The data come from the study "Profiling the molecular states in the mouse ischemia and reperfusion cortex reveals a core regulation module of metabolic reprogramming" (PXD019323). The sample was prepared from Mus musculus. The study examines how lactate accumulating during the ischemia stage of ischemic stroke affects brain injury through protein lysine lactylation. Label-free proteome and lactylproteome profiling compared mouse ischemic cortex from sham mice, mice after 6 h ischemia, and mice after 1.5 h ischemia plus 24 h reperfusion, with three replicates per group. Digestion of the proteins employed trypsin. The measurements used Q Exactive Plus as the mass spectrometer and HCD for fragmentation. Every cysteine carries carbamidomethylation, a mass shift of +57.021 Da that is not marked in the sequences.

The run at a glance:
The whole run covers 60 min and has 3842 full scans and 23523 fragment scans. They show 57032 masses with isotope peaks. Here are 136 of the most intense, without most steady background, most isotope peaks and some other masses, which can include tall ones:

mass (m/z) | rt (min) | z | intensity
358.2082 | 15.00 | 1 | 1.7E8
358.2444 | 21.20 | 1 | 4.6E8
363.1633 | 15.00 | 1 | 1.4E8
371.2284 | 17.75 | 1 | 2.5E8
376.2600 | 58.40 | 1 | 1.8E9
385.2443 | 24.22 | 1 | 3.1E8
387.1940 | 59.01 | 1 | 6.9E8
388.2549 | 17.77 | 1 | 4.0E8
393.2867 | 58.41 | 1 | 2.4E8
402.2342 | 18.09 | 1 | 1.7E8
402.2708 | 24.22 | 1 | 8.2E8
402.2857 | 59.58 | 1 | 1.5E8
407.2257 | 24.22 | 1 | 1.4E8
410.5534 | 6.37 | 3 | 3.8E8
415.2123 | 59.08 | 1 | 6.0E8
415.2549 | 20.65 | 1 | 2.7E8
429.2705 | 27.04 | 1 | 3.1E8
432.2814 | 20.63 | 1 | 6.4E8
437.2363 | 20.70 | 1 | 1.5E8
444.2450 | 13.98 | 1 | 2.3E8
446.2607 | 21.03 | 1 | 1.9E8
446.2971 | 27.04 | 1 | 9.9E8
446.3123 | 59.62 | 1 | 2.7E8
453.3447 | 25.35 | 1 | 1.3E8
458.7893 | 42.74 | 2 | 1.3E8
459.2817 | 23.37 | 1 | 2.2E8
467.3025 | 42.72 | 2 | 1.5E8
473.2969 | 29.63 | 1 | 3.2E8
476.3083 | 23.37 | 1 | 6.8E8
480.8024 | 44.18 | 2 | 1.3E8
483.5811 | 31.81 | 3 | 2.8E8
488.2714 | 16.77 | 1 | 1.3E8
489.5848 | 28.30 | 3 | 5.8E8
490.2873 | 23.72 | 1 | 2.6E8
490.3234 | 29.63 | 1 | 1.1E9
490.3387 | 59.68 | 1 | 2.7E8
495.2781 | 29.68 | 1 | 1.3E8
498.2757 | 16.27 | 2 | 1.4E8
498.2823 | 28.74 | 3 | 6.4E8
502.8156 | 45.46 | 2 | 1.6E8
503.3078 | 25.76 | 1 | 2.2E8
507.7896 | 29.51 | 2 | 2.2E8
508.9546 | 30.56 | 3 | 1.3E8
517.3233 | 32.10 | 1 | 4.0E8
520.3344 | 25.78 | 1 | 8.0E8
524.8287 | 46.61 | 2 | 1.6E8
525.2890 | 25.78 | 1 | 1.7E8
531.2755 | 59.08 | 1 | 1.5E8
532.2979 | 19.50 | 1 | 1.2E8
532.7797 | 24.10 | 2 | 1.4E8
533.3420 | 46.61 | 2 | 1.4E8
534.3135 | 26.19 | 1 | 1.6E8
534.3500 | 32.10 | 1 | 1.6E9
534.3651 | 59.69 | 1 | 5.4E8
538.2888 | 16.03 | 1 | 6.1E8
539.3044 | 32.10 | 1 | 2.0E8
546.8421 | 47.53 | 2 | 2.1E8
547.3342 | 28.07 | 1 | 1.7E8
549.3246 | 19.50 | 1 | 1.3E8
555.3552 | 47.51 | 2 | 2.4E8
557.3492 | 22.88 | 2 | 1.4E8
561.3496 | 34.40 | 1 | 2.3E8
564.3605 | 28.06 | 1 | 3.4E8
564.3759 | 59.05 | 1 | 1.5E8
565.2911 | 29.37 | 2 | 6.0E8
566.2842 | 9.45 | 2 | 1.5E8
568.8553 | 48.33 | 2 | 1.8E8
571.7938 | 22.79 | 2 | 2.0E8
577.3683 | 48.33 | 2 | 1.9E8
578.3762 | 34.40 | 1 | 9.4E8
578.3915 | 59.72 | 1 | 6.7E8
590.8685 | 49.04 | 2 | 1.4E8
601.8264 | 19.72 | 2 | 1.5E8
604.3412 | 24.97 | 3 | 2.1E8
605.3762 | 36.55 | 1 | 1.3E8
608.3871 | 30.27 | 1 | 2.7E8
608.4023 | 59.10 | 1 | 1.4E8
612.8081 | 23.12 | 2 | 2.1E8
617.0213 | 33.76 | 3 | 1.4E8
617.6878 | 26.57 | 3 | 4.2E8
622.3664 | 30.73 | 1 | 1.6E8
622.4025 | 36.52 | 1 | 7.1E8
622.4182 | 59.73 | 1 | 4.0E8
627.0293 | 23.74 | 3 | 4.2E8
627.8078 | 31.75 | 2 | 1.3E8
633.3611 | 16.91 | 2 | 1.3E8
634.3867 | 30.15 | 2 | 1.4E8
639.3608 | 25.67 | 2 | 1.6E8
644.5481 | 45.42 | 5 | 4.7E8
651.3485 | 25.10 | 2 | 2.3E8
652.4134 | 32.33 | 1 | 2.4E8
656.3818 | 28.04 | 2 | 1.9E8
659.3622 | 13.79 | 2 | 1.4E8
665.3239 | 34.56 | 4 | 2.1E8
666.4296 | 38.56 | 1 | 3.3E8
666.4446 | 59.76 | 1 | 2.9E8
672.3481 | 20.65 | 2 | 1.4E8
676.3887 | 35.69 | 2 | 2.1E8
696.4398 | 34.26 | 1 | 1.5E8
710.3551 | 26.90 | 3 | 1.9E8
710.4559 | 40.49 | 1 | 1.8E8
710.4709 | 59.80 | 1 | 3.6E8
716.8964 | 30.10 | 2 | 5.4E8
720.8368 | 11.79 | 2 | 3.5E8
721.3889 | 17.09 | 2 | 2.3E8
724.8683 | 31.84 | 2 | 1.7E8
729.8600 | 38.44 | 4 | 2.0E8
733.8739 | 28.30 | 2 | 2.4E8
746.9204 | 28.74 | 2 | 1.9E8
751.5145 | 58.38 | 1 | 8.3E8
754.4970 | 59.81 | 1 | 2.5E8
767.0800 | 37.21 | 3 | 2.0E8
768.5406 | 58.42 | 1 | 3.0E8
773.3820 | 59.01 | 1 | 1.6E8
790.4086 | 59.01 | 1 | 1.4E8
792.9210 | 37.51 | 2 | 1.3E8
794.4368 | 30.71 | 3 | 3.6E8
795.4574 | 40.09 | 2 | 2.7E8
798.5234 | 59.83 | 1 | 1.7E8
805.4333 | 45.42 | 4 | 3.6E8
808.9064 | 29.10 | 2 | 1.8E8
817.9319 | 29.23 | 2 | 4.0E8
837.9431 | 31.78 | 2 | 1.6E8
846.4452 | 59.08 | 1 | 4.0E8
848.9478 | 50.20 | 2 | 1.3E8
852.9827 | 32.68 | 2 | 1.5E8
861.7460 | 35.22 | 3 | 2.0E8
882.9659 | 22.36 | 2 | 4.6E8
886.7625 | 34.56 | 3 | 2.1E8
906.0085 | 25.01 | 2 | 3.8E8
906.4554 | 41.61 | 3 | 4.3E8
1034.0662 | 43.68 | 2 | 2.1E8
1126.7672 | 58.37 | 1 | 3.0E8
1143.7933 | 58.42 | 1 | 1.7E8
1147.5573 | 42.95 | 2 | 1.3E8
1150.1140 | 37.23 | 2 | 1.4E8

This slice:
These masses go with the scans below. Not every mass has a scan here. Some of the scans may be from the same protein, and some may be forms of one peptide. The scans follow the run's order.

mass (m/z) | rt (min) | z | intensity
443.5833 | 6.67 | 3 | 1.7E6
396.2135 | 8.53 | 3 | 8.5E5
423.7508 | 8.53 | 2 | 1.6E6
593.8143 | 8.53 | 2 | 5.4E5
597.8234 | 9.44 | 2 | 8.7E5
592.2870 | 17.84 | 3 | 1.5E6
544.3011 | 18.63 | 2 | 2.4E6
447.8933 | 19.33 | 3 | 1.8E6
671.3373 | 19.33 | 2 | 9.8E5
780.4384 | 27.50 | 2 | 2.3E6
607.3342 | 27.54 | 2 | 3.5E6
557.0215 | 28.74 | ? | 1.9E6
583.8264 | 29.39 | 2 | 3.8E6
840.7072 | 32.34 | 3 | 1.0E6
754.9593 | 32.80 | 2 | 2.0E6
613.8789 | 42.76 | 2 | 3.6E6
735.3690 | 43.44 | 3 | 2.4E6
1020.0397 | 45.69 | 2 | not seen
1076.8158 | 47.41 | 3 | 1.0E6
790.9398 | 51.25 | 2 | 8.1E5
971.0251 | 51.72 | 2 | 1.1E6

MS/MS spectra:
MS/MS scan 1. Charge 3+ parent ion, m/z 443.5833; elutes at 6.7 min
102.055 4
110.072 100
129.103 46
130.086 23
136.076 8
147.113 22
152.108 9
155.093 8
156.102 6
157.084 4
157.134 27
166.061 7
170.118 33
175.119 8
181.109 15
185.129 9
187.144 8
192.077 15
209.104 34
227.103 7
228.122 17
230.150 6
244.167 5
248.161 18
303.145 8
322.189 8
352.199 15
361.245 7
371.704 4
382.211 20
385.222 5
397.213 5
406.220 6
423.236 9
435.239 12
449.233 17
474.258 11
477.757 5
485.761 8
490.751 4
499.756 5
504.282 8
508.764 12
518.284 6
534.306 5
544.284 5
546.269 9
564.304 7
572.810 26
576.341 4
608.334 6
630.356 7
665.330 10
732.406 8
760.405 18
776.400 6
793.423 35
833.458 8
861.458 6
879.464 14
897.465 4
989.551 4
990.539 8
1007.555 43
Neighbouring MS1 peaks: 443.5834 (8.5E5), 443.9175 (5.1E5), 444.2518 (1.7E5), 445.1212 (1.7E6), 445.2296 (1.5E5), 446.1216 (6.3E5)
Plausible peptides:
#1 LAHK(hib)YRPETK, strong
Protein: Large ribosomal subunit protein eL8 (Rpl7a, P12970)
Interpreted peaks:
110.07  imm(H)
129.10  y1-H2O
1007.56  y7
793.42  y6
209.10  int. AH
157.13  a2
572.81  y8^2
130.09  y1-NH3
147.11  y1
382.21  y8^3
248.16  y2
181.11  int. AH-CO
352.20  int. HK(hib)
474.26  y4
423.24  int. AHK(hib)
185.13  b2
546.27  int. YRPE
322.19  b3
504.28  y7^2
136.08  imm(Y)
630.36  y5
227.10  int. PE
230.15  y2-H2O
608.33  y9^2
776.40  y6-NH3
534.31  int. K(hib)YR
397.21  y6^2
989.55  y7-H2O
102.06  imm(E)

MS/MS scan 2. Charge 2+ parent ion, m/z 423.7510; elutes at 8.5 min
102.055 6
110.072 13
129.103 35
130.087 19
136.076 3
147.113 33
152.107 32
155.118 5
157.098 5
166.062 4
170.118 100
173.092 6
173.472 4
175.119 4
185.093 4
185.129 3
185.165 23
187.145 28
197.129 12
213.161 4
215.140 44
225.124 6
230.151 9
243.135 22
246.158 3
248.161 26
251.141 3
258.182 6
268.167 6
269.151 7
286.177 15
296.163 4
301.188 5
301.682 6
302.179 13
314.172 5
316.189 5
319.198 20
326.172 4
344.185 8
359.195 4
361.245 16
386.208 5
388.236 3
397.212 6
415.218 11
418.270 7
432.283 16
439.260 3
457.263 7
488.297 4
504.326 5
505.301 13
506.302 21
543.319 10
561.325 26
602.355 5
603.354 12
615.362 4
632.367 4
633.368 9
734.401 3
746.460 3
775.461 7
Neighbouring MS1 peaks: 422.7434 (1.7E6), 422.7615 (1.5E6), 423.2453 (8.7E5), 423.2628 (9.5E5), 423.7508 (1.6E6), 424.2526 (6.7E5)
Plausible peptides:
#1 AK(hib)ELATK, strong
Protein: Large ribosomal subunit protein eL8 (Rpl7a, P12970)
Interpreted peaks:
129.10  y1-H2O
147.11  y1
561.33  y5
248.16  y2
319.20  y3
130.09  y1-NH3
432.28  y4
286.18  b2
415.22  b3
543.32  y5-H2O
230.15  y2-H2O
775.46  y6
269.15  b2-NH3
268.17  b2-H2O
102.06  imm(E)
258.18  a2
397.21  b3-H2O
301.19  y3-H2O
314.17  int. ELA
296.16  int. ELA-H2O
388.24  y6^2

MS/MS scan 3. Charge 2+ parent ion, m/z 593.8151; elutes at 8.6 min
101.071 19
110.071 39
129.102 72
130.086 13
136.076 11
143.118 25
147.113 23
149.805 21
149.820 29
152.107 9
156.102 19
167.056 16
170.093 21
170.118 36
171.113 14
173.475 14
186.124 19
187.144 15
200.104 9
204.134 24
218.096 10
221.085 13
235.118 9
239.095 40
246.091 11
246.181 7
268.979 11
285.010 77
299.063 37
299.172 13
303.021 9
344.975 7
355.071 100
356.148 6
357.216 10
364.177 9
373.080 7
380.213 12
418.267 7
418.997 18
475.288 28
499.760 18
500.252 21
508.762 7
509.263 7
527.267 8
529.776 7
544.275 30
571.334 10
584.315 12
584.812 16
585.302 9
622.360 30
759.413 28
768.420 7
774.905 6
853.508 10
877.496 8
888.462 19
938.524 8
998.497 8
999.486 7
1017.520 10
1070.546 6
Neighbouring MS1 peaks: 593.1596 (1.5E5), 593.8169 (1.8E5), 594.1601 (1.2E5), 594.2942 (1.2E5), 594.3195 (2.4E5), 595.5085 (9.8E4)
Plausible peptides:
#1 VAQEHFGK(hib)GK, strong
Protein: Serotransferrin (Tf, Q921I1)
Interpreted peaks:
129.10  y1-H2O
110.07  imm(H)
622.36  y5
544.28  y9^2
759.41  y6
475.29  y4
143.12  a2
204.13  y2
147.11  y1
500.25  y8-NH3^2
101.07  imm(Q)
186.12  y2-H2O
888.46  y7
499.76  y8-H2O^2
584.81  p-H2O^2
171.11  b2
130.09  y1-NH3
299.17  b3
380.21  y6^2
585.30  p-NH3^2
999.49  y8-NH3
509.26  y8^2 M+1
418.27  y3
508.76  y8^2

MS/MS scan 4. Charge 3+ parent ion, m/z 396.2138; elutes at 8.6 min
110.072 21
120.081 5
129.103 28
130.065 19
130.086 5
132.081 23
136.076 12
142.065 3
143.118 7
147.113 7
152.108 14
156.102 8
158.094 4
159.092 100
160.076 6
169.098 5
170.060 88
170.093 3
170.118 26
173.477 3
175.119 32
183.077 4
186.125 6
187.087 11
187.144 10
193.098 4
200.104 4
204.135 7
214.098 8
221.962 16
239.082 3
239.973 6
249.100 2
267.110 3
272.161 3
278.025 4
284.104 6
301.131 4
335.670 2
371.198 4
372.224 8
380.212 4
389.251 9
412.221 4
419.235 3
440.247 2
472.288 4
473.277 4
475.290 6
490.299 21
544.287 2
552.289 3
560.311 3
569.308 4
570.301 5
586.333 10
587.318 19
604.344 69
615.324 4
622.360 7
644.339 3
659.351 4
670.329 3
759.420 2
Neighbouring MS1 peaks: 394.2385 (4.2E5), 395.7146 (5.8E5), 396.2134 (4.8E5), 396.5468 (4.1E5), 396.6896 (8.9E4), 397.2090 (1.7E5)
Plausible peptides:
#1 VAQEHFGK(hib)GK, weak
Protein: Serotransferrin (Tf, Q921I1), if the peptide is right
Interpreted peaks:
129.10  y1-H2O
110.07  imm(H)
622.36  y5
204.14  y2
147.11  y1
143.12  a2
475.29  y4
186.13  y2-H2O
130.09  y1-NH3
120.08  imm(F)
380.21  y6^2
759.42  y6
544.29  y9^2

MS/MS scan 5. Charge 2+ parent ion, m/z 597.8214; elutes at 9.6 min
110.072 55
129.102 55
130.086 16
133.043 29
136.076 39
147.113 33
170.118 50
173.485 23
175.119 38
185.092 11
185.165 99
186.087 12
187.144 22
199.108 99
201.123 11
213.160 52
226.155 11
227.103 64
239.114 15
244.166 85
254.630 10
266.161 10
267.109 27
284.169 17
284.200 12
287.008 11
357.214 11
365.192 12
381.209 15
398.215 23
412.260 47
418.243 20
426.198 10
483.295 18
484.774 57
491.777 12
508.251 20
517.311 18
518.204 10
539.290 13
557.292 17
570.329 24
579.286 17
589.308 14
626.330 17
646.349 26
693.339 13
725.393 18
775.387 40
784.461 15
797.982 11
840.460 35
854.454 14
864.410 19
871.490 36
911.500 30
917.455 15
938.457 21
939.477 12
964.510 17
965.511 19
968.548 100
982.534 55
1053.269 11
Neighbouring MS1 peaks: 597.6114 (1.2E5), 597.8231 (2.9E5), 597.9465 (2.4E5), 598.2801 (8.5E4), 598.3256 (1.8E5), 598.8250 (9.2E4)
Plausible peptides:
#1 PEPSK(hib)SAPAPK, strong
Protein: Histone H2B type 1-B (H2bc3, Q64475)
Interpreted peaks:
968.55  y9
199.11  a2
244.17  y2
227.10  b2
484.77  y9^2
129.10  y1-H2O
412.26  y4
871.49  y8
147.11  y1
570.33  y6
483.30  y5
557.29  int. PSK(hib)SA
130.09  y1-NH3
784.46  y7
854.45  y8-NH3
589.31  p-NH3^2
226.16  y2-H2O

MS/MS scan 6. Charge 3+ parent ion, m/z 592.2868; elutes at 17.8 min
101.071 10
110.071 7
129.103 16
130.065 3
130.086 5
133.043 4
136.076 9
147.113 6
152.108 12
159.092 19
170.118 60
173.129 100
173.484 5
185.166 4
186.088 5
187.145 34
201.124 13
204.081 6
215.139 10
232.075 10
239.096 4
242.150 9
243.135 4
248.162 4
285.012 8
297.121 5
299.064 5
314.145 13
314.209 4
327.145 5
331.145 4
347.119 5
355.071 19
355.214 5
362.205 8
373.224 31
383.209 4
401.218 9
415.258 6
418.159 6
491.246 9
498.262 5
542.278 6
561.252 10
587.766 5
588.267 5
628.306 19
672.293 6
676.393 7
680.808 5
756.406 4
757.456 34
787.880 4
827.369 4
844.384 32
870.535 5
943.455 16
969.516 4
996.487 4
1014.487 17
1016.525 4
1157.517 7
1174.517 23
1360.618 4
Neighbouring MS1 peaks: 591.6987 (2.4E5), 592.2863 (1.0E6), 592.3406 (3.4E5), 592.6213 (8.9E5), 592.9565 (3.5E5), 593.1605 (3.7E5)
Plausible peptides:
#1 TVK(hib)WCAVSEHENTK, strong
Protein: Serotransferrin (Tf, Q921I1)
Interpreted peaks:
173.13  a2
844.38  y7
373.22  int. K(hib)W-CO
1174.52  y10
628.31  y5
159.09  imm(W)
1014.49  y9
943.46  y8
129.10  y1-H2O
201.12  b2
232.08  int. CA
561.25  int. K(hib)WC
491.25  y4
401.22  int. K(hib)W
362.21  y3
1157.52  y10-NH3
110.07  imm(H)
147.11  y1
672.29  y11-NH3^2
415.26  b3
418.16  int. WCA
204.08  int. CA-CO
130.09  y1-NH3
347.12  int. WC
588.27  y10^2 M+1
587.77  y10^2
680.81  y11^2
314.21  int. VK(hib)
827.37  y7-NH3
331.15  int. CAV
1360.62  y11
248.16  y2
787.88  y12^2
996.49  y9-H2O
133.04  imm(C(cam))

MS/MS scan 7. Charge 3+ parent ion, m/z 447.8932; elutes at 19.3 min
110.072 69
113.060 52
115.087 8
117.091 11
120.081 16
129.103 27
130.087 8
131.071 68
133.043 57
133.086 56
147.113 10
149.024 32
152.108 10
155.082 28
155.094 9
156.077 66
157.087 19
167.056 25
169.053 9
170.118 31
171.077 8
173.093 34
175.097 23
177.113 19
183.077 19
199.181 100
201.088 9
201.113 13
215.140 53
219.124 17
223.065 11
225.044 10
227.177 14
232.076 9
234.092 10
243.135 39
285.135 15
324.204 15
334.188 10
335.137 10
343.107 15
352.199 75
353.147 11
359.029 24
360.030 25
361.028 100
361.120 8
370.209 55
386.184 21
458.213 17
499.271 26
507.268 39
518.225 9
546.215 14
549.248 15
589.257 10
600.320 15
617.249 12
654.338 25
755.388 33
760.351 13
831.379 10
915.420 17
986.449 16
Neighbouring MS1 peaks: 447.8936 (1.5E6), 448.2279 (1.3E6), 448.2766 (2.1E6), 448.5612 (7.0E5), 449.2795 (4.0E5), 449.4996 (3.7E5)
Plausible peptides:
#1 LLEACTFHK(hib)H, strong
Protein: Serotransferrin (Tf, Q921I1)
Interpreted peaks:
199.18  a2
352.20  y2-H2O
110.07  imm(H)
156.08  y1
133.04  imm(C(cam))
370.21  y2
507.27  y3
755.39  y5
499.27  int. FHK(hib)
654.34  y4
386.18  int. TFH
458.21  y6^2
915.42  y6
986.45  y7
120.08  imm(F)
600.32  int. TFHK(hib)
549.25  y8-H2O^2
343.11  int. EAC-H2O
227.18  b2
546.22  int. CTFH
361.12  int. EAC

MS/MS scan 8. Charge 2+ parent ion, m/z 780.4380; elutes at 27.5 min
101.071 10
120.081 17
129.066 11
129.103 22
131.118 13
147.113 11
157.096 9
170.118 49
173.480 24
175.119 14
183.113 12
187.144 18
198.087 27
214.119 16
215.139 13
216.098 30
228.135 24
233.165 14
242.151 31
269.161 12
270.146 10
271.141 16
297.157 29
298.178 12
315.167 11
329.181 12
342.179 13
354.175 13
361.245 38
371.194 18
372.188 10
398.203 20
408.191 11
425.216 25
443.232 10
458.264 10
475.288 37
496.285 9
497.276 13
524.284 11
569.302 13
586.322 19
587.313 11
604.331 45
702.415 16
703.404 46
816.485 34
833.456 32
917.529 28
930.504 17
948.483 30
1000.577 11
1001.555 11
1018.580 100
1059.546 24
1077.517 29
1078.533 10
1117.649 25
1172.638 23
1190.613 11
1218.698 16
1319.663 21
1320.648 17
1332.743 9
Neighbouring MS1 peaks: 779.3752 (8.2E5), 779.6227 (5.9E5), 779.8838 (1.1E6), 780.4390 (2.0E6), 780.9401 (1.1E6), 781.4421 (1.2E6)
Plausible peptides:
#1 AGVNTVTTLVENK(hib)K, strong
Protein: Large ribosomal subunit protein eL8 (Rpl7a, P12970)
Interpreted peaks:
1018.58  y8
703.40  y5
604.33  y4
361.25  y2
475.29  y3
816.49  y6
216.10  int. NT
297.16  int. VNT-H2O
917.53  y7
198.09  int. NT-H2O
1117.65  y9
425.22  b5-H2O
228.14  b3
129.10  y1-H2O
586.32  y4-H2O
187.14  int. TL-CO
1218.70  y10
214.12  int. VN
271.14  int. GVN
342.18  b4
215.14  int. TL
329.18  int. NK(hib)
315.17  int. VNT
524.28  b6-H2O
1000.58  y8-H2O
129.07  b2
147.11  y1
1001.56  y8-NH3
458.26  y3-NH3
443.23  b5
372.19  int. GVNT
101.07  a2
1332.74  y11
157.10  int. GV

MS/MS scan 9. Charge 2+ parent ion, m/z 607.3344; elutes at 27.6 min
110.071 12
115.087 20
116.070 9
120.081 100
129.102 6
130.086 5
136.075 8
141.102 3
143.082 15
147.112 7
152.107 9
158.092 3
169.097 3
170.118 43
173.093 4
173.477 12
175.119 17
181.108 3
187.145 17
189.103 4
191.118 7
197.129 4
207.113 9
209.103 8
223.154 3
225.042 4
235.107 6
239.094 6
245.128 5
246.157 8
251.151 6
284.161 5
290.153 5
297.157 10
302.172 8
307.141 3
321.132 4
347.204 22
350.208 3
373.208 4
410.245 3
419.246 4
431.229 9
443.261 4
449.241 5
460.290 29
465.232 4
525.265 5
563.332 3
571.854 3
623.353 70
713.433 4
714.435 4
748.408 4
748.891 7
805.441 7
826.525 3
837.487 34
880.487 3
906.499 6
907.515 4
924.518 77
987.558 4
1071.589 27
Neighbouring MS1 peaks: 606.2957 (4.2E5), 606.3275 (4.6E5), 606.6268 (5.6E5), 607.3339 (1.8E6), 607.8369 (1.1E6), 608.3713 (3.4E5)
Plausible peptides:
#1 AAFSK(hib)YLTAR, strong
Protein: ATP-binding cassette sub-family D member 3 (Abcd3, P55096)
Interpreted peaks:
120.08  imm(F)
924.52  y7
623.35  y5
837.49  y6
460.29  y4
1071.59  y8
347.20  y3
115.09  a2
175.12  y1
143.08  b2
431.23  int. FSK(hib)-H2O
207.11  int. FS-CO
136.08  imm(Y)
302.17  int. SK(hib)
246.16  y2
906.50  y7-H2O
235.11  int. FS
284.16  int. SK(hib)-H2O
290.15  b3
449.24  int. FSK(hib)
419.25  y6^2
465.23  int. SK(hib)Y
443.26  y4-NH3
173.09  int. TA
158.09  y1-NH3
410.25  y6-H2O^2

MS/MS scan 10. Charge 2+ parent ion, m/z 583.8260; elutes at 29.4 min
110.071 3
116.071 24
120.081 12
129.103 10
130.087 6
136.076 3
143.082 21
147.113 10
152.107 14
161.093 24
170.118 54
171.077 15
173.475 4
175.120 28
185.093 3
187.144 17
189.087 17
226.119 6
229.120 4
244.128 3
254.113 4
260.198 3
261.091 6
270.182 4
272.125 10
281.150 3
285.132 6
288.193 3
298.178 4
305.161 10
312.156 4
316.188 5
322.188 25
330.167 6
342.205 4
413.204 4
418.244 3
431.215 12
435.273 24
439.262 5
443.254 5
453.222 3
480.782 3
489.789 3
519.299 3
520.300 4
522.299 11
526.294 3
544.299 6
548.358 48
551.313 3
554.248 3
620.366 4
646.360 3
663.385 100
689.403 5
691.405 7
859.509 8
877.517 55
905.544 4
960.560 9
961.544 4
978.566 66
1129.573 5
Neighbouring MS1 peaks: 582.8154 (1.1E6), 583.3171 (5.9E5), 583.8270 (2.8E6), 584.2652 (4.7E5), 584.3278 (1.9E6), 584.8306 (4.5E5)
Plausible peptides:
#1 STTK(hib)DLLFR, strong
Protein: Serotransferrin (Tf, Q921I1)
Interpreted peaks:
663.39  y5
978.57  y7
877.52  y6
548.36  y4
175.12  y1
322.19  y2
435.27  y3
161.09  a2
189.09  b2
171.08  b2-H2O
120.08  imm(F)
431.22  int. TK(hib)D
305.16  y2-NH3
272.13  b3-H2O
960.56  y7-H2O
859.51  y6-H2O
544.30  int. TK(hib)DL
330.17  int. K(hib)D
439.26  y6^2
316.19  int. TK(hib)
443.25  int. K(hib)DL
961.54  y7-NH3
298.18  int. TK(hib)-H2O
342.21  int. DLL
413.20  int. TK(hib)D-H2O
229.12  int. DL
489.79  y7^2
288.19  int. TK(hib)-CO
480.78  y7-H2O^2
418.24  y3-NH3
646.36  y5-NH3

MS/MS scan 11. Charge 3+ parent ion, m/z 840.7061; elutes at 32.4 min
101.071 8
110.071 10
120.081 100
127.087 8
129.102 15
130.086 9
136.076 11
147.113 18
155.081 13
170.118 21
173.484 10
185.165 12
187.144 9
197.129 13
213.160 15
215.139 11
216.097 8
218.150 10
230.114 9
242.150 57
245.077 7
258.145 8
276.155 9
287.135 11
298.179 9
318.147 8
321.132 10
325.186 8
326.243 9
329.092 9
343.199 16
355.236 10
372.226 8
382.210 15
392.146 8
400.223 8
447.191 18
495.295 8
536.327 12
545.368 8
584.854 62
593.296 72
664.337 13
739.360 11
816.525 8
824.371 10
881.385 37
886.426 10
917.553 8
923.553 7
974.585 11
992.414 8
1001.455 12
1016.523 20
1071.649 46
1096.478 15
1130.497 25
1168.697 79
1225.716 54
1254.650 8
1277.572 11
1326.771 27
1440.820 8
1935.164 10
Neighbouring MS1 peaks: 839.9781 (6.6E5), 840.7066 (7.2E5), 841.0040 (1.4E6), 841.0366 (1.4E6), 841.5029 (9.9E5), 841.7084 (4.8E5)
Plausible peptides:
#1 INHCK(hib)FDEFFSQGCAPGYEK, strong
Protein: Serotransferrin (Tf, Q921I1)
Interpreted peaks:
120.08  imm(F)
593.30  y5
881.39  y8
1130.50  b8
447.19  int. PGYE
147.11  y1
1096.48  y10
129.10  y1-H2O
664.34  y6
1001.46  b7
1277.57  b9
136.08  imm(Y)
739.36  b5
110.07  imm(H)
824.37  y7
886.43  b6
276.16  y2
130.09  y1-NH3
318.15  int. PGY
258.15  y2-H2O
392.15  int. FDE
101.07  imm(Q)
992.41  y9-NH3

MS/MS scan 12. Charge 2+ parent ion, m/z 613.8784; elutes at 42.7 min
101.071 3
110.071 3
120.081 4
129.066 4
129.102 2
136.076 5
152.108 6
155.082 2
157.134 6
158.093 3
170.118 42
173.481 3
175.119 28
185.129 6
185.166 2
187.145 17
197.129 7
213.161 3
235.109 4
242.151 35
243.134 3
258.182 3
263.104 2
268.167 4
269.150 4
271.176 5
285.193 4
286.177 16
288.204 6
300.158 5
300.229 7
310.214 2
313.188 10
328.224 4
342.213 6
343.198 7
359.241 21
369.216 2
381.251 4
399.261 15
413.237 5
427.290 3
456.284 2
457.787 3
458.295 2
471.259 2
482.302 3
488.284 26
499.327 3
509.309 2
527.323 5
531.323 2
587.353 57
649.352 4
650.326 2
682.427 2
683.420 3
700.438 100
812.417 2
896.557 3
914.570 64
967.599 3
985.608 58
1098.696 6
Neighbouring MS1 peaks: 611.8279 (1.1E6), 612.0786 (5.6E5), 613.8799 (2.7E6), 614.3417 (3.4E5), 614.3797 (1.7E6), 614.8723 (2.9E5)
Plausible peptides:
#1 GALAK(hib)LVEAIR, strong
Protein: Large ribosomal subunit protein eL8 (Rpl7a, P12970)
Interpreted peaks:
700.44  y6
914.57  y7
985.61  y8
587.35  y5
242.15  b3
175.12  y1
488.28  y4
359.24  y3
286.18  int. AK(hib)
399.26  int. LAK(hib)
313.19  b4
300.23  int. K(hib)L-CO
1098.70  y9
157.13  int. AL-CO
185.13  int. AL
288.20  y2
342.21  y3-NH3
527.32  b5
271.18  y2-NH3
300.16  int. VEA
413.24  int. LVEA
129.07  b2
285.19  a4
328.22  int. K(hib)L
499.33  a5
896.56  y7-H2O
457.79  y7^2
258.18  int. AK(hib)-CO
158.09  y1-NH3
101.07  a2
427.29  int. K(hib)LV
967.60  y8-H2O
213.16  int. LV
509.31  b5-H2O
185.17  int. LV-CO
471.26  y4-NH3
682.43  y6-H2O

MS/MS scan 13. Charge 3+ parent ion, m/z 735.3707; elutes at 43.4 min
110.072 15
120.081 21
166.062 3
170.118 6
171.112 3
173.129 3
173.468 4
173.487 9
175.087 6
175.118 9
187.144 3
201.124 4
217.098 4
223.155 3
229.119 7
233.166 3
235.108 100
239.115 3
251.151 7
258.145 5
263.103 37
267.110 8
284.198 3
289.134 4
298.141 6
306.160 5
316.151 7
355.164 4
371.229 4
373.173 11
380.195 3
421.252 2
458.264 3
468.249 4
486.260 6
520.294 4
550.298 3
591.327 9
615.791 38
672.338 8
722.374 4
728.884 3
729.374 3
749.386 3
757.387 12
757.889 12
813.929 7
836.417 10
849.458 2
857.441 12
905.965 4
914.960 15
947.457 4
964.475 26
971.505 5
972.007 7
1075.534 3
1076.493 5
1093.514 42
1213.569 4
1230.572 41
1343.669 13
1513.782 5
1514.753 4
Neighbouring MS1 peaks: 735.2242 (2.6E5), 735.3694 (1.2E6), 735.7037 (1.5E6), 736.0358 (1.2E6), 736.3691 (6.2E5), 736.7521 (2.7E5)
Plausible peptides:
#1 DFIDSLGLLHEQNMAK(hib)MR, strong
Protein: Eukaryotic translation initiation factor 3 subunit M (Eif3m, Q99JX4)
Interpreted peaks:
235.11  a2
1093.51  y8
1230.57  y9
615.79  y9^2
263.10  b2
964.48  y7
120.08  imm(F)
110.07  imm(H)
914.96  y15^2
1343.67  y10
757.89  y12^2 M+1
757.39  y12^2
857.44  y14^2
373.17  int. DSLG
836.42  y6
591.33  y4
175.12  y1
672.34  y10^2
267.11  int. HE
813.93  y13^2
316.15  int. IDS
229.12  int. ID
251.15  int. LH
972.01  y16^2 M+1
298.14  int. IDS-H2O
1513.78  y12
1076.49  y8-NH3
971.51  y16^2
306.16  y2
258.15  int. SLG
201.12  int. SL
905.97  y15-H2O^2
722.37  y5
947.46  y7-NH3
520.29  y3
1213.57  y9-NH3
371.23  int. SLGL
289.13  y2-NH3
173.13  int. SL-CO
284.20  int. LGL
729.37  p-H2O^3
380.20  int. LHE
171.11  int. LG
223.16  int. LH-CO
728.88  y11^2
239.12  int. HE-CO

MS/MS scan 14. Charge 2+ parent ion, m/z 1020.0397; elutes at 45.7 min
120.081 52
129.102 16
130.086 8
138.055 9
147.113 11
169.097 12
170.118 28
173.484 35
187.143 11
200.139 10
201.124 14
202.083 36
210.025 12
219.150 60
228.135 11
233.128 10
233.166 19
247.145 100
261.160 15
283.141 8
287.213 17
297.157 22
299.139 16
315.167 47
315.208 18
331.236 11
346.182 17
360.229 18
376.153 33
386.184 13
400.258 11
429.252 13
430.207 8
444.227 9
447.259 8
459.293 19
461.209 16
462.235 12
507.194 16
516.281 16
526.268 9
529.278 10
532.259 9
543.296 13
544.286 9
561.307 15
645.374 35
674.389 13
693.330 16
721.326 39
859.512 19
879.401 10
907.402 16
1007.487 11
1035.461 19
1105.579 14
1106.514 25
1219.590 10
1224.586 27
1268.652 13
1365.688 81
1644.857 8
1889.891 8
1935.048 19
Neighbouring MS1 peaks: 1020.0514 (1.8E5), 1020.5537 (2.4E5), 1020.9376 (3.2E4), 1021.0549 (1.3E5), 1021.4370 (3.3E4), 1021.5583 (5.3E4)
Plausible peptides:
#1 VFISNIPYDMK(hib)WQAIK, strong
Protein: Myelin expression factor 2 (Myef2, Q8C854)
Interpreted peaks:
247.15  b2
1365.69  y10
219.15  a2
120.08  imm(F)
315.17  int. ISN
721.33  int. PYDMK(hib)
202.08  int. SN
645.37  y5
376.15  int. PYD
297.16  int. ISN-H2O
233.17  int. FI-CO
859.51  y6
459.29  y4
360.23  b3
346.18  int. MK(hib)
507.19  int. PYDM
129.10  y1-H2O
907.40  int. PYDMK(hib)W
461.21  int. DMK(hib)
261.16  int. FI
561.31  b5
201.12  int. IS
1105.58  y8
1268.65  y9
429.25  b4-H2O
674.39  b6
543.30  b5-H2O
386.18  int. WQA
462.24  int. FISN
331.24  y3
147.11  y1
228.14  int. NI
200.14  int. NI-CO
529.28  int. K(hib)WQ
532.26  int. MK(hib)W
544.29  b5-NH3
447.26  b4
130.09  y1-NH3

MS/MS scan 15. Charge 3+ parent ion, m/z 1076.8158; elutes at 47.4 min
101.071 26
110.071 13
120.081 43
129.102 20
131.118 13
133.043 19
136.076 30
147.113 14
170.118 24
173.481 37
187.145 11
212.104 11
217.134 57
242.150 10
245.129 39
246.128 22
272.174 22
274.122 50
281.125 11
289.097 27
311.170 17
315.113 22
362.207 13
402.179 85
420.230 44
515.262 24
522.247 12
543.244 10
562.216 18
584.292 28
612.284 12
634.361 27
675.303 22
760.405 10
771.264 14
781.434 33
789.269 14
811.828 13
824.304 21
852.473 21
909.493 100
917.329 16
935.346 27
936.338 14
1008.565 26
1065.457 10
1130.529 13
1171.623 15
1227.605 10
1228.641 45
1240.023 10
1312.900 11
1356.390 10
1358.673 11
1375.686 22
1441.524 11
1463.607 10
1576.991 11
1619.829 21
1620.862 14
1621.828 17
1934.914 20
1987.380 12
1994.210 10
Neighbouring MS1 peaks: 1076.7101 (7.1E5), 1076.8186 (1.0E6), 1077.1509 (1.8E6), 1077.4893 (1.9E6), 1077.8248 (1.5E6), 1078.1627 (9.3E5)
Plausible peptides:
#1 LCQLCPGCGCSSTQPFFGYVGAFK(hib)CLK, strong
Protein: Serotransferrin (Tf, Q921I1)
Interpreted peaks:
909.49  y7
402.18  b3
217.13  int. PF-CO
274.12  b2
1228.64  y10
420.23  y3
120.08  imm(F)
245.13  int. PF
781.43  y5
136.08  imm(Y)
634.36  y4
289.10  int. CQ
101.07  imm(Q)
1008.57  y8
515.26  b4
675.30  b5
315.11  int. CPG
246.13  a2
1375.69  y11
852.47  y6
1619.83  y13
129.10  y1-H2O
133.04  imm(C(cam))
562.22  int. CQLC
1171.62  y9
147.11  y1
362.21  int. FK(hib)
612.28  int. PFFGY
1358.67  y11-NH3
242.15  int. QL

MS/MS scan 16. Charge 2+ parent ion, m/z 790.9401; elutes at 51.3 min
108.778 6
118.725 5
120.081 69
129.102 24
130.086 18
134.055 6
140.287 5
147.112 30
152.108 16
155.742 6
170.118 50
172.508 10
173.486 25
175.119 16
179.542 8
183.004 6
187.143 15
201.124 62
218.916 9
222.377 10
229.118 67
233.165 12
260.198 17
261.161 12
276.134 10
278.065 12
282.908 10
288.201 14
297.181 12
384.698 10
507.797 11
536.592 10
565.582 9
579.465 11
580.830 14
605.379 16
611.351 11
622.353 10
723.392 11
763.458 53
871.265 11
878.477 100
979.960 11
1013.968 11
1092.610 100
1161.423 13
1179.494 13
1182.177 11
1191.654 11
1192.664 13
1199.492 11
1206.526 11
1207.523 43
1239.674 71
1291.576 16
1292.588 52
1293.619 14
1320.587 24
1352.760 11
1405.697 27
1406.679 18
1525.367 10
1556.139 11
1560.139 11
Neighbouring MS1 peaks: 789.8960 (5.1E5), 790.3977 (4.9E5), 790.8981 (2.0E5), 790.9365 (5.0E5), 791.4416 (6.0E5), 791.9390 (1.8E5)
Plausible peptides:
#1 DLLFK(hib)DSAFGLLR, strong
Protein: Serotransferrin (Tf, Q921I1)
Interpreted peaks:
878.48  y8
1092.61  y9
1239.67  y10
120.08  imm(F)
229.12  b2
201.12  a2
763.46  y7
605.38  y5
175.12  y1
288.20  y2
261.16  int. LF
233.17  int. LF-CO
1352.76  y11
276.13  int. AFG

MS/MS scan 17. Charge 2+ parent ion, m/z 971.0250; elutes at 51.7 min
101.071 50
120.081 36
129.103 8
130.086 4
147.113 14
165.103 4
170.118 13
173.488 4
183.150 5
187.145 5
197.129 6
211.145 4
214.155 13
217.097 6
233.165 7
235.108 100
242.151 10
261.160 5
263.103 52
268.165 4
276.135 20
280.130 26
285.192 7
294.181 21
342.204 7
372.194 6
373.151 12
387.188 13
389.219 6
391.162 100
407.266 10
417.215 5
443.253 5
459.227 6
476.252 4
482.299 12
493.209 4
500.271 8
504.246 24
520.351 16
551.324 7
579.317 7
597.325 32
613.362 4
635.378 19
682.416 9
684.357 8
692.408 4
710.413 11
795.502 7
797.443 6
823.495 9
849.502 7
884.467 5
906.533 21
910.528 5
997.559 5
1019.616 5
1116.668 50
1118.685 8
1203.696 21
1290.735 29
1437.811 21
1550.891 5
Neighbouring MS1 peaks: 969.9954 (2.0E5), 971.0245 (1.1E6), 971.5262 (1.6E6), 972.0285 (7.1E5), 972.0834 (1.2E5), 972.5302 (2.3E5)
Plausible peptides:
#1 DFQLFSSPLGK(hib)DLLFK, strong
Protein: Serotransferrin (Tf, Q921I1)
Interpreted peaks:
235.11  a2
391.16  b3
263.10  b2
101.07  imm(Q)
1116.67  y9
120.08  imm(F)
597.33  int. PLGK(hib)D
1290.74  y11
504.25  b4
294.18  y2
1203.70  y10
906.53  y7
1437.81  y12
276.14  int. FQ
635.38  y5
520.35  y4
147.11  y1
387.19  int. GK(hib)D
214.16  int. QL-CO
373.15  b3-H2O
482.30  int. PLGK(hib)
710.41  int. PLGK(hib)DL
242.15  int. QL
407.27  y3
129.10  y1-H2O
500.27  int. LGK(hib)D
342.20  int. DLL
233.17  int. LF-CO
389.22  int. FQL
1019.62  y8
183.15  int. PL-CO
1550.89  y13
443.25  int. K(hib)DL
261.16  int. LF
130.09  y1-NH3
268.17  int. PLG
211.15  int. PL
476.25  a4

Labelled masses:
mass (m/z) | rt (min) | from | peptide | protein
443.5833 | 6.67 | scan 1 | LAHK(hib)YRPETK | Rpl7a
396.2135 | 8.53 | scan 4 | VAQEHFGK(hib)GK (only a guess) | Tf, if the peptide is right
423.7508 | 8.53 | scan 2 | AK(hib)ELATK | Rpl7a
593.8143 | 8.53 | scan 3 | VAQEHFGK(hib)GK | Tf
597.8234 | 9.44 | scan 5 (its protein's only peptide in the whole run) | PEPSK(hib)SAPAPK | H2bc3 (rests on one peptide)
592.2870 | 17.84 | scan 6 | TVK(hib)WCAVSEHENTK | Tf
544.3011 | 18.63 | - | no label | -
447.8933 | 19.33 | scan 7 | LLEACTFHK(hib)H | Tf
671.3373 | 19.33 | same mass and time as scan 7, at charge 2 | LLEACTFHK(hib)H | Tf
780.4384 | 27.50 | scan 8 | AGVNTVTTLVENK(hib)K | Rpl7a
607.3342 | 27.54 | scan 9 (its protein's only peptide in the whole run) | AAFSK(hib)YLTAR | Abcd3 (rests on one peptide)
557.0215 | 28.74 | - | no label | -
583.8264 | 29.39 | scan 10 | STTK(hib)DLLFR | Tf
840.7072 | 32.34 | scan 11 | INHCK(hib)FDEFFSQGCAPGYEK | Tf
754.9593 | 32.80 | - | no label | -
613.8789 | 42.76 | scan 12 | GALAK(hib)LVEAIR | Rpl7a
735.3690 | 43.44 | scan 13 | DFIDSLGLLHEQNMAK(hib)MR | Eif3m
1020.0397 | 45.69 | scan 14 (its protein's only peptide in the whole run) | VFISNIPYDMK(hib)WQAIK | Myef2 (rests on one peptide)
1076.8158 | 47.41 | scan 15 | LCQLCPGCGCSSTQPFFGYVGAFK(hib)CLK | Tf
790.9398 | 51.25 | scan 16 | DLLFK(hib)DSAFGLLR | Tf
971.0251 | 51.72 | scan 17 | DFQLFSSPLGK(hib)DLLFK | Tf

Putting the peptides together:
- Scans 1, 2, 8 and 12: 4 peptides of Large ribosomal subunit protein eL8 (Rpl7a, P12970). These scans cover residues 98-107, 138-151, 213-223 and 258-264 of its 266 residues.
- Scans 3, 6, 7, 10, 11, 15, 16 and 17: 8 peptides of Serotransferrin (Tf, Q921I1). These scans cover residues 24-37, 189-215, 288-297, 300-323, 493-512, 642-650 and 688-697 of its 697 residues. Scan 4 may belong here too.